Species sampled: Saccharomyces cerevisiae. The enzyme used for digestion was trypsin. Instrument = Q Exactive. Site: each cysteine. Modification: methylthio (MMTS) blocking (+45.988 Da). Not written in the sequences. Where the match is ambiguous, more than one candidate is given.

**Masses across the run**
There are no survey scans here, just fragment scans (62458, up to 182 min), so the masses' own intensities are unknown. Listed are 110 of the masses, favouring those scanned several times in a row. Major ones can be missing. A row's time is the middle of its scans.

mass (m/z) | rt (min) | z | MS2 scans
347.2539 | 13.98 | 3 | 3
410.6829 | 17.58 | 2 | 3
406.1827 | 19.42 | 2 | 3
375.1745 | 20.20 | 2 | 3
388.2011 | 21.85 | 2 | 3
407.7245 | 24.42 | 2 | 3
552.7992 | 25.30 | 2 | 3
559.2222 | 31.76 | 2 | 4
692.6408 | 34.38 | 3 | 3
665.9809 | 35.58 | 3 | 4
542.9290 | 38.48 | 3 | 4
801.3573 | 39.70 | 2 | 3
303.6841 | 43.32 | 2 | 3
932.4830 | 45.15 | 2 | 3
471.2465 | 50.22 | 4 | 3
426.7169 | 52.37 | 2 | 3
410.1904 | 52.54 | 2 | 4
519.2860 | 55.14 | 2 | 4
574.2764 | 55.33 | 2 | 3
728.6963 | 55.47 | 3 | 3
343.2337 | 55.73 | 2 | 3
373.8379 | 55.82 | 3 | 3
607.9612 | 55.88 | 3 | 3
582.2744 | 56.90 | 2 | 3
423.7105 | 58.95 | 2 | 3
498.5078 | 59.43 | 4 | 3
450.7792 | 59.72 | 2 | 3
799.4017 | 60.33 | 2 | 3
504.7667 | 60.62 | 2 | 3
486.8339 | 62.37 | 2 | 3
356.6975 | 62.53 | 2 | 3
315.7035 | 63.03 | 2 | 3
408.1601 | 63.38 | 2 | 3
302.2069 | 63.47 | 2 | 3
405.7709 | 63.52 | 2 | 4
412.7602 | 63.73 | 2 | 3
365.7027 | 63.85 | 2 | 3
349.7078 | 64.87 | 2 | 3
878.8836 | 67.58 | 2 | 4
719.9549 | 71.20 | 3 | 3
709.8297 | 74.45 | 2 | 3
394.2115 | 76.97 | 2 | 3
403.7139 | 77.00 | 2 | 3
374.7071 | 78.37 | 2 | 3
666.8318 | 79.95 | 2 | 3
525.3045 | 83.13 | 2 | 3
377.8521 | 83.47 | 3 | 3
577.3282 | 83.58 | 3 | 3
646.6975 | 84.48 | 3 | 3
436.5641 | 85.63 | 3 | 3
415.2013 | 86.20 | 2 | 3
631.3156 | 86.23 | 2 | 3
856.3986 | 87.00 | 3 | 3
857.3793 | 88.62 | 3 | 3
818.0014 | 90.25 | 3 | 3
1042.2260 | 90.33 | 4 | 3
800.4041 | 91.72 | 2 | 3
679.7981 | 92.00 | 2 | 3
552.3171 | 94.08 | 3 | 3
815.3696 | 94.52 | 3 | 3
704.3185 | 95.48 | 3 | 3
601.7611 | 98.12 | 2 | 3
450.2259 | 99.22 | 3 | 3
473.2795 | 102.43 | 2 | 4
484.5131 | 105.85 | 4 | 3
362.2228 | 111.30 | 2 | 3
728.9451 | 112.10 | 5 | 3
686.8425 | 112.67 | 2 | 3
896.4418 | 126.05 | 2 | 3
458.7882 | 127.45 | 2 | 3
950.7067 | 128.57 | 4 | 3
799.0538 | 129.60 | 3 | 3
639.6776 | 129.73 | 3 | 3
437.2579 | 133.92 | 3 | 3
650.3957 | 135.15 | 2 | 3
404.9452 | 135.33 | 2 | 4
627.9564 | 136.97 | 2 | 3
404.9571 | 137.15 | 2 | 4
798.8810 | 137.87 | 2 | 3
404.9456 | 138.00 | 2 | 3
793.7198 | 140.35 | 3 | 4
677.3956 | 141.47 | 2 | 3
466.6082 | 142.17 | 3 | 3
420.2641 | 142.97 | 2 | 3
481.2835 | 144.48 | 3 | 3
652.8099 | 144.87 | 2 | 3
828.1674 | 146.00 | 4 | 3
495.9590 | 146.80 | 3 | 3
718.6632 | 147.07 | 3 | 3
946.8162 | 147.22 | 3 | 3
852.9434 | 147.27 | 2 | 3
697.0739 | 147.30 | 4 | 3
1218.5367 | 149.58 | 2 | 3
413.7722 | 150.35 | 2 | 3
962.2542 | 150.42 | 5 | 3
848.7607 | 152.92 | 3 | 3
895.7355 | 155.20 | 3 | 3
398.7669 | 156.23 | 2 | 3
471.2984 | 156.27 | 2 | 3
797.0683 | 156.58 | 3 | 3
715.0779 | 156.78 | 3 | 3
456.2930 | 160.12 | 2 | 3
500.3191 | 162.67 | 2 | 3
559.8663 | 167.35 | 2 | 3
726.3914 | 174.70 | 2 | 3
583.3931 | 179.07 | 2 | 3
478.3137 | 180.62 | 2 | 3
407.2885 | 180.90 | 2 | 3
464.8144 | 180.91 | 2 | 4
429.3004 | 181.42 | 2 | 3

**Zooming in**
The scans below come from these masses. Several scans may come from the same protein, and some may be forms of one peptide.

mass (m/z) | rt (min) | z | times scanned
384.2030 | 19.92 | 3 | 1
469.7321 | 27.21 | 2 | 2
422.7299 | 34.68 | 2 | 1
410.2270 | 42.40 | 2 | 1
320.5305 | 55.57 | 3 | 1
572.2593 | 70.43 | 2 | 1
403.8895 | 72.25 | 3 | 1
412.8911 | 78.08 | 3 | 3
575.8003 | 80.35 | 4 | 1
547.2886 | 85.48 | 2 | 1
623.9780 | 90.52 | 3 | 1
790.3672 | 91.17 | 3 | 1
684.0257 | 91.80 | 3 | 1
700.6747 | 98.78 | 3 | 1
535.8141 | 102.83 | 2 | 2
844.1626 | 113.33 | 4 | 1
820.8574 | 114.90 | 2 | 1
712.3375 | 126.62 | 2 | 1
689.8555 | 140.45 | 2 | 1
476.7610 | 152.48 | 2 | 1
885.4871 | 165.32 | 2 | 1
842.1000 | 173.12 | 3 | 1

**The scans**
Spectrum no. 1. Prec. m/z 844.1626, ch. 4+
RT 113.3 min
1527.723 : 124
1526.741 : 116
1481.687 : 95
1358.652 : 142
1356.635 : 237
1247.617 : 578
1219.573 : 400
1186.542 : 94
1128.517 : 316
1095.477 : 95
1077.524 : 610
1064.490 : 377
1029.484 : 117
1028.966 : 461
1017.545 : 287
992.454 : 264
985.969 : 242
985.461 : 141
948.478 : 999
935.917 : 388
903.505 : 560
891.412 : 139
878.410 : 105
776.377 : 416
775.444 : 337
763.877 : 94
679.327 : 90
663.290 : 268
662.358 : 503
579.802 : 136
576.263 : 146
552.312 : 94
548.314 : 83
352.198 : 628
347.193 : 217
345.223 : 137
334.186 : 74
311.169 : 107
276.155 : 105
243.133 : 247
Explained peaks:
276.155 → y2
347.193 → y3
576.263 → y5
663.290 → y6
776.377 → y7
891.412 → y8
992.454 → y9
1219.573 → y11
1356.635 → y12
1526.741 → y14
763.877 → y14 2+
878.410 → y16 2+
935.917 → y17 2+
985.461 → y18 2+
1028.966 → y19 2+
1064.490 → y20 2+
1128.517 → y22 2+
352.198 → b3
548.314 → b5
662.358 → b6
775.444 → b7
903.505 → b8
1017.545 → b9
334.186 → b3-H2O
579.802 → b11-NH3 2+
311.169 → int PVN
552.312 → int PVNLQ
985.969 → y18 2+ 13C
Proposed sequence: TLHPVNLQNTGAASVDNDGLHNLTDISNDAEK (high)
Protein: Cell division control protein 4 (CDC4, P07834)

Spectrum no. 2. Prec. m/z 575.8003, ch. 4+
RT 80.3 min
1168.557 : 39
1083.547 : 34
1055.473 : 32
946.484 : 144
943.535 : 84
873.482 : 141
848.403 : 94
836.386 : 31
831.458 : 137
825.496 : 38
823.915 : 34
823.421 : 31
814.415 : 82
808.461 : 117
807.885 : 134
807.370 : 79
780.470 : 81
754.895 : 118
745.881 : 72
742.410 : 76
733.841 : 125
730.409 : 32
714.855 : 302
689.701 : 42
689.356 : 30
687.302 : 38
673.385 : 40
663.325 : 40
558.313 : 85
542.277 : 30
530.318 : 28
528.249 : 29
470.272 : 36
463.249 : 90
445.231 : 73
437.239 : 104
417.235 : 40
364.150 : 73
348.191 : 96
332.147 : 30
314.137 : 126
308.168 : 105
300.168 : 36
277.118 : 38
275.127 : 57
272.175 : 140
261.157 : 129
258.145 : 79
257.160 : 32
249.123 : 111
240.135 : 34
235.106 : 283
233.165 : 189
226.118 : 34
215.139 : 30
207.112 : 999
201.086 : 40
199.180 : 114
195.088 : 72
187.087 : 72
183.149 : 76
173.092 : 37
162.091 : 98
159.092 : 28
Explained peaks:
463.249 → y4
673.385 → y6
730.409 → y7
831.458 → y8
946.484 → y9
1083.547 → y10
542.277 → y10 2+
754.895 → y14 2+
823.421 → y15 2+
689.356 → y19 3+
235.106 → b2
348.191 → b3
445.231 → b8 2+
814.415 → b15 2+
257.160 → y2-H2O
258.145 → y2-NH3
745.881 → y14-H2O 2+
207.112 → a2
195.088 → int GH
275.127 → int HH
332.147 → int GHH
823.915 → y15 2+ 13C
Proposed sequence: SFIIGHHPLNTHDTGPLSTQK (high)
Protein: Nucleoporin NUP157 (NUP157, P40064)

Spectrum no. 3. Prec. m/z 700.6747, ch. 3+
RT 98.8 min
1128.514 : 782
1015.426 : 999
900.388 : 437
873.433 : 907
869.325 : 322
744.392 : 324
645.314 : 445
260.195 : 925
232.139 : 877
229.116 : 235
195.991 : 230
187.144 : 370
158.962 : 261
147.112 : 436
Explained peaks:
147.112 → y1
260.195 → y2
900.388 → y8
1015.426 → y9
1128.514 → y10
645.314 → b6
744.392 → b7
873.433 → b8
229.116 → int VE
Proposed sequence: KNSDSLVEVIDGSHDEDLK (fairly high)
Protein: Putative 6-phosphofructo-2-kinase/fructose-2,6-bisphosphatase YLR345W (YLR345W, Q06137)

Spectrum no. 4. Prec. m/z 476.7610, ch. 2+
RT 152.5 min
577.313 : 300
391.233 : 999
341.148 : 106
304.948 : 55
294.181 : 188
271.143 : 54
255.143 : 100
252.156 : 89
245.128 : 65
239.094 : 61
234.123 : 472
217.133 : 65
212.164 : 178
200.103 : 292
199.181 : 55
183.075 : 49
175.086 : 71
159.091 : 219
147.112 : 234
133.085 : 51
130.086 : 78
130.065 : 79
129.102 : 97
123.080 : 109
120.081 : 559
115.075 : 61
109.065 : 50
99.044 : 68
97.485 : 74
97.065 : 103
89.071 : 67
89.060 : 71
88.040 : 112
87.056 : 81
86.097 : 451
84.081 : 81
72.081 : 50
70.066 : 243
Explained peaks: -
Proposed sequence: no reliable match

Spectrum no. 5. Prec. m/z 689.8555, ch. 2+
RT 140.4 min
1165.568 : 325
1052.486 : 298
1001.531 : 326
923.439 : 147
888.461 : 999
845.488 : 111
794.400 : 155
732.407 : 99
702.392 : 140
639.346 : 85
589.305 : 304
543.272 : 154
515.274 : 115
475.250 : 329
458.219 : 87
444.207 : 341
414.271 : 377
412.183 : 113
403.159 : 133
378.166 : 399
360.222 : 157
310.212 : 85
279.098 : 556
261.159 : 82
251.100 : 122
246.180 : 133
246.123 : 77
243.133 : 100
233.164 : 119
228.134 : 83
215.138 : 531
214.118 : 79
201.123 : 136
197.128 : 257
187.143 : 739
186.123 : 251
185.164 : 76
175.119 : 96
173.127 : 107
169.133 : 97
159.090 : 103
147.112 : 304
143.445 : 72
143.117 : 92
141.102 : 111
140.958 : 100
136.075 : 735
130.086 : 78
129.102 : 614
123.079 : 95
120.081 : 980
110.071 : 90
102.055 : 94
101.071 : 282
Explained peaks:
175.119 → y1
589.305 → y5
702.392 → y6
888.461 → y8
1001.531 → y9
279.098 → b2
378.166 → b3
251.100 → a2
102.055 → imm(E)
136.075 → imm(Y)
Proposed sequence: YDVLGELPSMVR (fairly high)
Protein: SVF1-like protein YDR222W (YDR222W, Q04925)

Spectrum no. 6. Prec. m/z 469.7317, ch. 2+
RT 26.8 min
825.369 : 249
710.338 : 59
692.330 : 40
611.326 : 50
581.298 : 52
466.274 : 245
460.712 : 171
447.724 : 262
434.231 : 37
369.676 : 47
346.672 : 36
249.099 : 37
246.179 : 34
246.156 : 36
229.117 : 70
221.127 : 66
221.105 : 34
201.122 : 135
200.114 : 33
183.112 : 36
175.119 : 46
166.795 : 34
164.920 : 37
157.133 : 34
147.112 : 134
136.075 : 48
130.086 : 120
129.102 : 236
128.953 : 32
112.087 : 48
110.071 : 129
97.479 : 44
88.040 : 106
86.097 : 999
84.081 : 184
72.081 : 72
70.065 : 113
Explained peaks:
147.112 → y1
466.274 → y3
581.298 → y4
710.338 → y5
825.369 → y6
229.117 → b2
129.102 → y1-H2O
130.086 → y1-NH3
692.330 → y5-H2O
346.672 → y5-H2O 2+
201.122 → a2
84.081 → imm(K-NH3)
86.097 → imm(L/I)
88.040 → imm(D)
112.087 → imm(R-NH3)
136.075 → imm(Y)
Proposed sequence: IDEDYRK (high)
Protein: Nucleoporin NUP157 (NUP157, P40064)

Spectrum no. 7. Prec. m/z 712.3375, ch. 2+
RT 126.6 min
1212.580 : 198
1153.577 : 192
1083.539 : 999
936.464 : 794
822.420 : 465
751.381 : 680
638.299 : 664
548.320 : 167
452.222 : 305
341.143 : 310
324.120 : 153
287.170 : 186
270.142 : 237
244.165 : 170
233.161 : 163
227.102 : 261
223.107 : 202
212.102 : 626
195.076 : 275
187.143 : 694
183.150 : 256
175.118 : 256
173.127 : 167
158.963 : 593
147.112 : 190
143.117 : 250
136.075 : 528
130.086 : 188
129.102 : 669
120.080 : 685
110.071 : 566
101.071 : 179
Explained peaks:
175.118 → y1
452.222 → y3
638.299 → y4
751.381 → y5
822.420 → y6
936.464 → y7
1083.539 → y8
1212.580 → y9
212.102 → b2
341.143 → b3
195.076 → b2-NH3
324.120 → b3-NH3
227.102 → int PE
120.080 → imm(F)
136.075 → imm(Y)
Proposed sequence: NPEFNAIWNYR (fairly high)
Protein: Geranylgeranyl transferase type-2 subunit alpha (BET4, Q00618)

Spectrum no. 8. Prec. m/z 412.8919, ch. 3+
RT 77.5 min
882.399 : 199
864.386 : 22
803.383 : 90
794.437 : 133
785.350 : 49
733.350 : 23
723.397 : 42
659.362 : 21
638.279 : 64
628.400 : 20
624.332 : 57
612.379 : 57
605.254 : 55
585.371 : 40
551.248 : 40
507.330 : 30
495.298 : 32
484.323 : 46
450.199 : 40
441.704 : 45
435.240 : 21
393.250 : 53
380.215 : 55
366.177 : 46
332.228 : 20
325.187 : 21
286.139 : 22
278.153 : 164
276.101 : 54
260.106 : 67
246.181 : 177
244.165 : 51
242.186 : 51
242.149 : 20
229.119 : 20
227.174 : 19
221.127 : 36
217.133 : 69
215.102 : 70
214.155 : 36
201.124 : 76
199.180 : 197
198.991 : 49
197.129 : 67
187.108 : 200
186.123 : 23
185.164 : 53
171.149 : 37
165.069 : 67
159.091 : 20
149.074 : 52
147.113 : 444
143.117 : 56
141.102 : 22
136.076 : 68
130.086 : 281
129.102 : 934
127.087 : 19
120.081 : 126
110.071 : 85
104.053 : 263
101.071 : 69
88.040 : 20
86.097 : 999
Explained peaks:
147.113 → y1
278.153 → y2
450.199 → y4
551.248 → y5
638.279 → y6
785.350 → y7
882.399 → y8
441.704 → y8 2+
227.174 → b2
129.102 → y1-H2O
130.086 → y1-NH3
864.386 → y8-H2O
199.180 → a2
242.186 → int LK
605.254 → int PFSTGD
86.097 → imm(L/I)
88.040 → imm(D)
104.053 → imm(M)
120.081 → imm(F)
Proposed sequence: ILKPFSTGDMK (high)
Protein: D-3-phosphoglycerate dehydrogenase 1 (SER3, P40054)

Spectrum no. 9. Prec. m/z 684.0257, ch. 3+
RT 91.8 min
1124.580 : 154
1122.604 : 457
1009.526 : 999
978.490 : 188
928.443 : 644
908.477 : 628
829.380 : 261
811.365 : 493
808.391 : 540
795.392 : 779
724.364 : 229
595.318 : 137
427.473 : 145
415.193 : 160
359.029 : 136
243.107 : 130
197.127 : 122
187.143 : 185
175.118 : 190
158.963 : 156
Explained peaks:
175.118 → y1
595.318 → y4
724.364 → y5
795.392 → y6
908.477 → y7
1009.526 → y8
1122.604 → y9
829.380 → b8
415.193 → b8 2+
928.443 → b9
811.365 → b8-H2O
1124.580 → b11-H2O
Proposed sequence: RIEN[+0.9840]GGNSVITLAEYEKR (fairly high); else RIENGGN[+0.9840]SVITLAEYEKR (very low)
Protein: Signal recognition particle subunit SRP68 (SRP68, P38687)

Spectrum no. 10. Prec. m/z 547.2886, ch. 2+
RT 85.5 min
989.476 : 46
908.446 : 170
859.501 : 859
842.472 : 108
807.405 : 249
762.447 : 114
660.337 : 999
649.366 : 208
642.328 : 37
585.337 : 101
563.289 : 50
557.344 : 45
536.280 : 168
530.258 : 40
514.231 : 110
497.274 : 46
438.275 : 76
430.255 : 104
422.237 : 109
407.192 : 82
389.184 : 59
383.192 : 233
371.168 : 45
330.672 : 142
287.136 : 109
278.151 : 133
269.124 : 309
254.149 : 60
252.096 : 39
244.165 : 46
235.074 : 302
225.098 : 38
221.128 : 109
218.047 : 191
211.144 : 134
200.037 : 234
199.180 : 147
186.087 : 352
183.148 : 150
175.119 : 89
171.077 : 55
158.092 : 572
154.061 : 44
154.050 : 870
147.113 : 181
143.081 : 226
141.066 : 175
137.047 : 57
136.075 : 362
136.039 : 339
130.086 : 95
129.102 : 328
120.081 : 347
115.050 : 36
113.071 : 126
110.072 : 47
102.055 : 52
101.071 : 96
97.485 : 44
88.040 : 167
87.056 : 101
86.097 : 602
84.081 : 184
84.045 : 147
Explained peaks:
147.113 → y1
422.237 → y3
536.280 → y4
649.366 → y5
762.447 → y6
859.501 → y7
430.255 → y7 2+
235.074 → b2
129.102 → y1-H2O
130.086 → y1-NH3
842.472 → y7-NH3
171.077 → b2-CH4SO
585.337 → int PLINF
84.045 → imm(Q-NH3)
84.081 → imm(K-NH3)
86.097 → imm(L/I)
87.056 → imm(N)
101.071 → imm(Q)
120.081 → imm(F)
Proposed sequence: SM[+15.9949]PLINFQK (high)
Protein: Nucleolar complex protein 2 (NOC2, P39744)

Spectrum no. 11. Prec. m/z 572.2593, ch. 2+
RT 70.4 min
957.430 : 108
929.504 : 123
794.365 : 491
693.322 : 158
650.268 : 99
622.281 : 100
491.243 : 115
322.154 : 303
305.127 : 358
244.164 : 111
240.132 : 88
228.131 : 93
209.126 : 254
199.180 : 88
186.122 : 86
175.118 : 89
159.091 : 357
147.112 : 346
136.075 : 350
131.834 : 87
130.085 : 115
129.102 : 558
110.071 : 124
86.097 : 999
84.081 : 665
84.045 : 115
Explained peaks:
147.112 → y1
491.243 → y5
622.281 → y6
693.322 → y7
794.365 → y8
957.430 → y9
129.102 → y1-H2O
130.085 → y1-NH3
322.154 → a2
84.045 → imm(E-H2O)
84.081 → imm(K-NH3)
136.075 → imm(Y)
159.091 → imm(W)
Proposed sequence: WYTAMSAGEK (high)
Protein: AP-1 complex subunit sigma-1 (APS1, P35181)

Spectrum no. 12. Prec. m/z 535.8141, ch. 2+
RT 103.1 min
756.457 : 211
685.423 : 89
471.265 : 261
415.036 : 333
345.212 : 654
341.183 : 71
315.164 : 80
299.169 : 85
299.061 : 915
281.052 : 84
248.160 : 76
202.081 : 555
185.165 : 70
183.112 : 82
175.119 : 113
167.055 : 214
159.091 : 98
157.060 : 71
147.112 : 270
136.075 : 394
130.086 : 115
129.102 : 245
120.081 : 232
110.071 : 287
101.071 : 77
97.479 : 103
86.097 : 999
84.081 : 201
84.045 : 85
Explained peaks:
147.112 → y1
248.160 → y2
345.212 → y3
685.423 → y6
756.457 → y7
202.081 → b2
315.164 → b3
129.102 → y1-H2O
130.086 → y1-NH3
299.169 → int NLA
84.081 → imm(K-NH3)
86.097 → imm(L/I)
Proposed sequence: SNLANLLPTK (high)
Protein: Nucleoporin NUP157 (NUP157, P40064)

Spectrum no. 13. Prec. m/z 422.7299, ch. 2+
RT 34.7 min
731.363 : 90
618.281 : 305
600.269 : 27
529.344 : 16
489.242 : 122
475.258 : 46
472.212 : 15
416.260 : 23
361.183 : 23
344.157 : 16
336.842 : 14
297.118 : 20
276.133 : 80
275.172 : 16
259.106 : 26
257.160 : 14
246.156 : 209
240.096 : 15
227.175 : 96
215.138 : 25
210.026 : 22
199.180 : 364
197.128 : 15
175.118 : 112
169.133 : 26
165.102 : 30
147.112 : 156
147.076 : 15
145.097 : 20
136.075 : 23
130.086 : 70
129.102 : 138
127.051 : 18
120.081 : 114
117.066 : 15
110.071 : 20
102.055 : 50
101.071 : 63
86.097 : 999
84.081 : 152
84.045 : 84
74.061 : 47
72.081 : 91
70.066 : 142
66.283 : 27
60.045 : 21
Explained peaks:
175.118 → y1
246.156 → y2
361.183 → y3
489.242 → y4
618.281 → y5
731.363 → y6
227.175 → b2
344.157 → y3-NH3
472.212 → y4-NH3
600.269 → y5-H2O
199.180 → a2
84.045 → imm(E-H2O)
86.097 → imm(L/I)
101.071 → imm(Q)
102.055 → imm(E)
Proposed sequence: LLEQDAR (high)
Protein: Geranylgeranyl transferase type-2 subunit alpha (BET4, Q00618)

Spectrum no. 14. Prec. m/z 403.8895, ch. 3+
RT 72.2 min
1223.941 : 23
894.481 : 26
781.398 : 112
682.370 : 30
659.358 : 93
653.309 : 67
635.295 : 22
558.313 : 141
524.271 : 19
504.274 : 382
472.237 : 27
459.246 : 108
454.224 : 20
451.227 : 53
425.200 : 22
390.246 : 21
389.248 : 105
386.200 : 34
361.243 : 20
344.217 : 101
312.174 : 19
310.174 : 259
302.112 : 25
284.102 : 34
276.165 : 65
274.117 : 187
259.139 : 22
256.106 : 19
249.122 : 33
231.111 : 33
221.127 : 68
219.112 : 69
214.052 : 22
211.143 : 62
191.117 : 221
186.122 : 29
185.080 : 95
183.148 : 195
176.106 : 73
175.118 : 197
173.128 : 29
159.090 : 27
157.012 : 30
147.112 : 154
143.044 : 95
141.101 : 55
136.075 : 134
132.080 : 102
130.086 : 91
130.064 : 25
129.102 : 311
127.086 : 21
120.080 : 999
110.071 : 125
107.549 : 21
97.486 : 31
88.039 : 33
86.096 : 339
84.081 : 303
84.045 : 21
Explained peaks:
147.112 → y1
310.174 → y2
425.200 → y3
524.271 → y4
653.309 → y5
781.398 → y6
894.481 → y7
219.112 → b2
129.102 → y1-H2O
130.086 → y1-NH3
635.295 → y5-H2O
191.117 → a2
183.148 → int PI-CO
211.143 → int PI
472.237 → int KEVD
682.370 → int PIKEVD
84.045 → imm(E-H2O)
84.081 → imm(K-NH3)
86.096 → imm(L/I)
88.039 → imm(D)
120.080 → imm(F)
136.075 → imm(Y)
Proposed sequence: FAPIKEVDYK (high)
Protein: SVF1-like protein YDR222W (YDR222W, Q04925)

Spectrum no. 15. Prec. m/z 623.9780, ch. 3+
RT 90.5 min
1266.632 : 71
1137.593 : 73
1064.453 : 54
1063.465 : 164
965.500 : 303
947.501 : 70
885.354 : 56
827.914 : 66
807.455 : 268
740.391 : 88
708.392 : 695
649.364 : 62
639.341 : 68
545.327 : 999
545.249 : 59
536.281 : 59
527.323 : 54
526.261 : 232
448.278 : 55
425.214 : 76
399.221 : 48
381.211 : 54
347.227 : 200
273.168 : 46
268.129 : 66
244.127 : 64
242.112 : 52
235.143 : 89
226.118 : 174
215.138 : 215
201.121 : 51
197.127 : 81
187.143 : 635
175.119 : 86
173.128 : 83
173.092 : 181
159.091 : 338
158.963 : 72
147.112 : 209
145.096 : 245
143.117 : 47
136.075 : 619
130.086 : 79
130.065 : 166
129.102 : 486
Explained peaks:
147.112 → y1
347.227 → y3
448.278 → y4
545.327 → y5
273.168 → y5 2+
708.392 → y6
807.455 → y7
1137.593 → y10
1266.632 → y11
173.092 → b2
1063.465 → b10
129.102 → y1-H2O
130.086 → y1-NH3
527.323 → y5-H2O
242.112 → b3-H2O
145.096 → a2
173.128 → int SI-CO
201.121 → int SI
244.127 → int DK
399.221 → int PTSI
136.075 → imm(Y)
159.091 → imm(W)
Proposed sequence: ATSTDKESGWVYPTSIK (high)
Protein: SVF1-like protein YDR222W (YDR222W, Q04925)

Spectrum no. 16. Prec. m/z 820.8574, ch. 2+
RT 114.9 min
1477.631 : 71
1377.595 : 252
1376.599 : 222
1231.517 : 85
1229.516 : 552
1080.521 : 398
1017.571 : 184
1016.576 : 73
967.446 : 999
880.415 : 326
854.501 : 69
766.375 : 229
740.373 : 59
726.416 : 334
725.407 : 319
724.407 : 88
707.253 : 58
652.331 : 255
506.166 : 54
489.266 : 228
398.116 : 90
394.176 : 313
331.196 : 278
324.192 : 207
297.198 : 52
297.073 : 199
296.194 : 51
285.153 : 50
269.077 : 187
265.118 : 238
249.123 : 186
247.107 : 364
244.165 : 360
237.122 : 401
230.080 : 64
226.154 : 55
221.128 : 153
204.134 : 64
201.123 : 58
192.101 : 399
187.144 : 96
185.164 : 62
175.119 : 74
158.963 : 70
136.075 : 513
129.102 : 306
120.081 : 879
Explained peaks:
244.165 → y2
331.196 → y3
489.266 → y5
652.331 → y6
766.375 → y7
880.415 → y8
967.446 → y9
1080.521 → y10
1229.516 → y11
1376.599 → y12
1477.631 → y13
265.118 → b2
129.102 → y1-H2O
226.154 → y2-H2O
247.107 → b2-H2O
394.176 → b3-H2O
237.122 → a2
201.123 → int LS
221.128 → int TF-CO
249.123 → int TF
269.077 → int FC-CO
297.073 → int FC
398.116 → int TFC
120.081 → imm(F)
136.075 → imm(Y)
1377.595 → y12 13C
Proposed sequence: YTFCLSNNYGTSPK (high)
Protein: Protein ERP4 (ERP4, Q12450)

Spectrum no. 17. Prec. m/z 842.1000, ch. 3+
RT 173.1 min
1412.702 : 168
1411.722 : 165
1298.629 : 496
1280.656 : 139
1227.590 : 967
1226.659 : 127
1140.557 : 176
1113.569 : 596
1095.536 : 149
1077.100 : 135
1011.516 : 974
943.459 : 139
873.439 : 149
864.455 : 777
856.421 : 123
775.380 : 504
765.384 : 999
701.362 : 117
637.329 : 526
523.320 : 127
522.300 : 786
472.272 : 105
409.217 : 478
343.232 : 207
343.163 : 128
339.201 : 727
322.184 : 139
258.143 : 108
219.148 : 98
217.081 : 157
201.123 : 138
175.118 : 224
Explained peaks:
175.118 → y1
322.184 → y2
409.217 → y3
522.300 → y4
637.329 → y5
765.384 → y6
864.455 → y7
1011.516 → y8
1140.557 → y9
1227.590 → y10
1298.629 → y11
1411.722 → y12
201.123 → b2
258.143 → b3
472.272 → b5
775.380 → b8
1113.569 → b11
1226.659 → b12
1280.656 → b13-NH3
217.081 → int SE
339.201 → int PLQ
523.320 → int PLQLA
Proposed sequence: ISGLTSSEPLQLASEFVQDLSFR (high)
Protein: Nucleoporin NUP157 (NUP157, P40064)

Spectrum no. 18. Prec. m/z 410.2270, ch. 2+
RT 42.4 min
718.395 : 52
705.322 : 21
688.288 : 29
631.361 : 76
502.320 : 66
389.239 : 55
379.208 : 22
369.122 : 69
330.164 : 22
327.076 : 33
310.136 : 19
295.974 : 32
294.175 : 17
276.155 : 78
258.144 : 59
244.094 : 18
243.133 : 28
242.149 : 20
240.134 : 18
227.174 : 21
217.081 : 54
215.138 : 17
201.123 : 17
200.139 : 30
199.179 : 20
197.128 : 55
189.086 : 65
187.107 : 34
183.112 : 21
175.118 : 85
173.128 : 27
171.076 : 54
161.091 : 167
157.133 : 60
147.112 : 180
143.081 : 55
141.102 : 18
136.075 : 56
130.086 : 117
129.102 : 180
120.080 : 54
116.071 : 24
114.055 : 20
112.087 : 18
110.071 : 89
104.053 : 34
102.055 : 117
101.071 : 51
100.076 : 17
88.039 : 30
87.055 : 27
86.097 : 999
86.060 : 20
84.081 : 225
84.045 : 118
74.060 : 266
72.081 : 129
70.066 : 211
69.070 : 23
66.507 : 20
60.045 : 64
Explained peaks:
147.112 → y1
276.155 → y2
389.239 → y3
502.320 → y4
631.361 → y5
718.395 → y6
189.086 → b2
129.102 → y1-H2O
130.086 → y1-NH3
258.144 → y2-H2O
171.076 → b2-H2O
74.060 → a1
161.091 → a2
199.179 → int LL-CO
215.138 → int EL-CO
217.081 → int SE
227.174 → int LL
243.133 → int EL
330.164 → int SEL
60.045 → imm(S)
84.045 → imm(E-H2O)
84.081 → imm(K-NH3)
86.097 → imm(L/I)
102.055 → imm(E)
Proposed sequence: TSELLEK (high)
Protein: Geranylgeranyl transferase type-2 subunit alpha (BET4, Q00618)

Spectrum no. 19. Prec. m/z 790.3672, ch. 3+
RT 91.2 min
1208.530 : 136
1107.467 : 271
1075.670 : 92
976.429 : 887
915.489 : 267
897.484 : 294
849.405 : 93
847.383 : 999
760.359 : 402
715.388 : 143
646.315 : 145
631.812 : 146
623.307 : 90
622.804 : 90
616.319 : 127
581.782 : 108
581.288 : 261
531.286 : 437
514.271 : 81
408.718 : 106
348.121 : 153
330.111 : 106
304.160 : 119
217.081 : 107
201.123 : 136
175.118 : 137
Explained peaks:
175.118 → y1
304.160 → y2
531.286 → y4
646.315 → y5
760.359 → y6
847.383 → y7
976.429 → y8
1107.467 → y9
1208.530 → y10
616.319 → b5
715.388 → b6
408.718 → b7 2+
915.489 → b8
581.288 → b10 2+
631.812 → b11 2+
897.484 → b8-H2O
622.804 → b11-H2O 2+
201.123 → a2
217.081 → int DT
330.111 → int MDT-H2O
348.121 → int MDT
623.307 → b11-H2O 2+ 13C
Proposed sequence: EVLHHVTVMDTMESNDNLER (high)
Protein: AP-1 complex subunit sigma-1 (APS1, P35181)

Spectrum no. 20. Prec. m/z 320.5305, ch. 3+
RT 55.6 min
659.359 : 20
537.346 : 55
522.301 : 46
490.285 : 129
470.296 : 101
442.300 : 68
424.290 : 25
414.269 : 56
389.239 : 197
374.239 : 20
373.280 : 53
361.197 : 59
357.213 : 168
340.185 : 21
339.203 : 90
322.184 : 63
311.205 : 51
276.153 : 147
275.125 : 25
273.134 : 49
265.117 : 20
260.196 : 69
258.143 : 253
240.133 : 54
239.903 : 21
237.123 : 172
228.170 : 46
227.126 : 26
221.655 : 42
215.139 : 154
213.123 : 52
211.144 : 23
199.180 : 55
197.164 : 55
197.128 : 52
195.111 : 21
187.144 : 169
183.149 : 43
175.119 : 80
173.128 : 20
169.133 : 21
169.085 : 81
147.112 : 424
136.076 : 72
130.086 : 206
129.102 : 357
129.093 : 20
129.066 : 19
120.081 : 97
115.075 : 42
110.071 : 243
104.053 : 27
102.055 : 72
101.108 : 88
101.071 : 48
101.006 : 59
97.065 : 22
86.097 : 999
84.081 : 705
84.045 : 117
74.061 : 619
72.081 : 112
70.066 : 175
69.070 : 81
Explained peaks:
147.112 → y1
74.061 → y1 2+
276.153 → y2
389.239 → y3
490.285 → y4
228.170 → b2
357.213 → b3
470.296 → b4
129.102 → y1-H2O
130.086 → y1-NH3
258.143 → y2-H2O
211.144 → b2-NH3
339.203 → b3-H2O
340.185 → b3-NH3
101.108 → a1
442.300 → a4
187.144 → int IT-CO
197.128 → int IT-H2O
215.139 → int IT
72.081 → imm(V)
84.045 → imm(E-H2O)
84.081 → imm(K-NH3)
86.097 → imm(L/I)
102.055 → imm(E)
Proposed sequence: KVEITLEK (high)
Protein: Protein ERP4 (ERP4, Q12450) (or a close relative)

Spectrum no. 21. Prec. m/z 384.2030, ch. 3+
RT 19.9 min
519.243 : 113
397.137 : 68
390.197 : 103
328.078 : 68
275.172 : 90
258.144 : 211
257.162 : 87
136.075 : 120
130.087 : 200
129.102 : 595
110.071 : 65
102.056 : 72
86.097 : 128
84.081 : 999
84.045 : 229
Explained peaks:
275.172 → y2
390.197 → y3
519.243 → y4
129.102 → y1-H2O
130.087 → y1-NH3
257.162 → y2-H2O
258.144 → y2-NH3
84.045 → imm(E-H2O)
84.081 → imm(K-NH3)
86.097 → imm(L/I)
102.056 → imm(E)
Proposed sequence: KITTSTEDQK (fairly high)
Protein: Signal recognition particle subunit SRP68 (SRP68, P38687)

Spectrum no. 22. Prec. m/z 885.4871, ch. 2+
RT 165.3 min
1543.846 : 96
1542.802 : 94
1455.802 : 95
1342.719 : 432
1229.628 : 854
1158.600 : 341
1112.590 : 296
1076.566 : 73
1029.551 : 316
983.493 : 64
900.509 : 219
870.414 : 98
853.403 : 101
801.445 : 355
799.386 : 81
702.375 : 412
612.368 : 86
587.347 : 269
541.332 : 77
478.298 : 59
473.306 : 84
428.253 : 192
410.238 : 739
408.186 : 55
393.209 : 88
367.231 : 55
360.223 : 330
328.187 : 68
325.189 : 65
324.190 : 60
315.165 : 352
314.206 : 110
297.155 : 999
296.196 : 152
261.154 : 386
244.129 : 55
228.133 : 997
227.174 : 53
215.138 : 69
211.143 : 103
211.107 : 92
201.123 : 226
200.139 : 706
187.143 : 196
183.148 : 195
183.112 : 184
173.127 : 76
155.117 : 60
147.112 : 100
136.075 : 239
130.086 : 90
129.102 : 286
Explained peaks:
147.112 → y1
261.154 → y2
360.223 → y3
473.306 → y4
587.347 → y5
702.375 → y6
801.445 → y7
900.509 → y8
1029.551 → y9
1158.600 → y10
1229.628 → y11
1342.719 → y12
1455.802 → y13
228.133 → b2
315.165 → b3
428.253 → b4
541.332 → b5
612.368 → b6
129.102 → y1-H2O
130.086 → y1-NH3
244.129 → y2-NH3
211.107 → b2-NH3
297.155 → b3-H2O
410.238 → b4-H2O
200.139 → a2
173.127 → int LS-CO
183.112 → int LS-H2O
201.123 → int LS
227.174 → int LL
296.196 → int LSL-H2O
314.206 → int LSL
328.187 → int EVV
Proposed sequence: NLSLLAEEVVDNIVNK (high)
Protein: Signal recognition particle subunit SRP68 (SRP68, P38687)

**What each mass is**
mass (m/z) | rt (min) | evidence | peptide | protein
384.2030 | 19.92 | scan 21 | KITTSTEDQK | SRP68
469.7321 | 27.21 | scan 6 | IDEDYRK | NUP157
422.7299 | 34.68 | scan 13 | LLEQDAR | BET4
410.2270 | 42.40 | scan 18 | TSELLEK | BET4
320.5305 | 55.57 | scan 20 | KVEITLEK | ERP4 (or a close relative)
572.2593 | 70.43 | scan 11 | WYTAMSAGEK | APS1
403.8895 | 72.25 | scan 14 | FAPIKEVDYK | YDR222W
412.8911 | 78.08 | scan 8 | ILKPFSTGDMK | SER3
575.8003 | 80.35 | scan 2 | SFIIGHHPLNTHDTGPLSTQK | NUP157
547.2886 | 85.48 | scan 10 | SM[+15.9949]PLINFQK | NOC2
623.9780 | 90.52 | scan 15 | ATSTDKESGWVYPTSIK | YDR222W
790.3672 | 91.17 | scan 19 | EVLHHVTVMDTMESNDNLER | APS1
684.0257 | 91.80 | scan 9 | RIEN[+0.9840]GGNSVITLAEYEKR | SRP68
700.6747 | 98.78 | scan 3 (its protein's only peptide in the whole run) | KNSDSLVEVIDGSHDEDLK | YLR345W (rests on one peptide)
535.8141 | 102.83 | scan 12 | SNLANLLPTK | NUP157
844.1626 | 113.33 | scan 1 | TLHPVNLQNTGAASVDNDGLHNLTDISNDAEK | CDC4
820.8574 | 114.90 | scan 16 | YTFCLSNNYGTSPK | ERP4
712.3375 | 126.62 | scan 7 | NPEFNAIWNYR | BET4
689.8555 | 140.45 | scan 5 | YDVLGELPSMVR | YDR222W
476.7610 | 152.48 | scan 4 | not assigned | -
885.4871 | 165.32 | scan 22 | NLSLLAEEVVDNIVNK | SRP68
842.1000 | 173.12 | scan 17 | ISGLTSSEPLQLASEFVQDLSFR | NUP157

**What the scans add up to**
- Scans 2, 6, 12 and 17: 4 peptides of Nucleoporin NUP157 (NUP157, P40064). These scans cover residues 82-104, 307-316, 467-487 and 1183-1189 of its 1391 residues.
- Scans 5, 14 and 15: 3 peptides of SVF1-like protein YDR222W (YDR222W, Q04925). These scans cover residues 11-20, 335-351 and 367-378 of its 415 residues.
- Scans 7, 13 and 18: 3 peptides of Geranylgeranyl transferase type-2 subunit alpha (BET4, Q00618). These scans cover residues 52-69 and 134-140 of its 327 residues.
- Scans 9, 21 and 22: 3 peptides of Signal recognition particle subunit SRP68 (SRP68, P38687). These scans cover residues 182-197, 246-255 and 478-495 of its 599 residues.
- Scans 11 and 19: 2 peptides of AP-1 complex subunit sigma-1 (APS1, P35181). These scans cover residues 21-30 and 134-153 of its 156 residues.
- Scans 16 and 20: 2 peptides of Protein ERP4 (ERP4, Q12450). These scans cover residues 97-118 of its 207 residues. 1 of the peptides could also come from a close relative.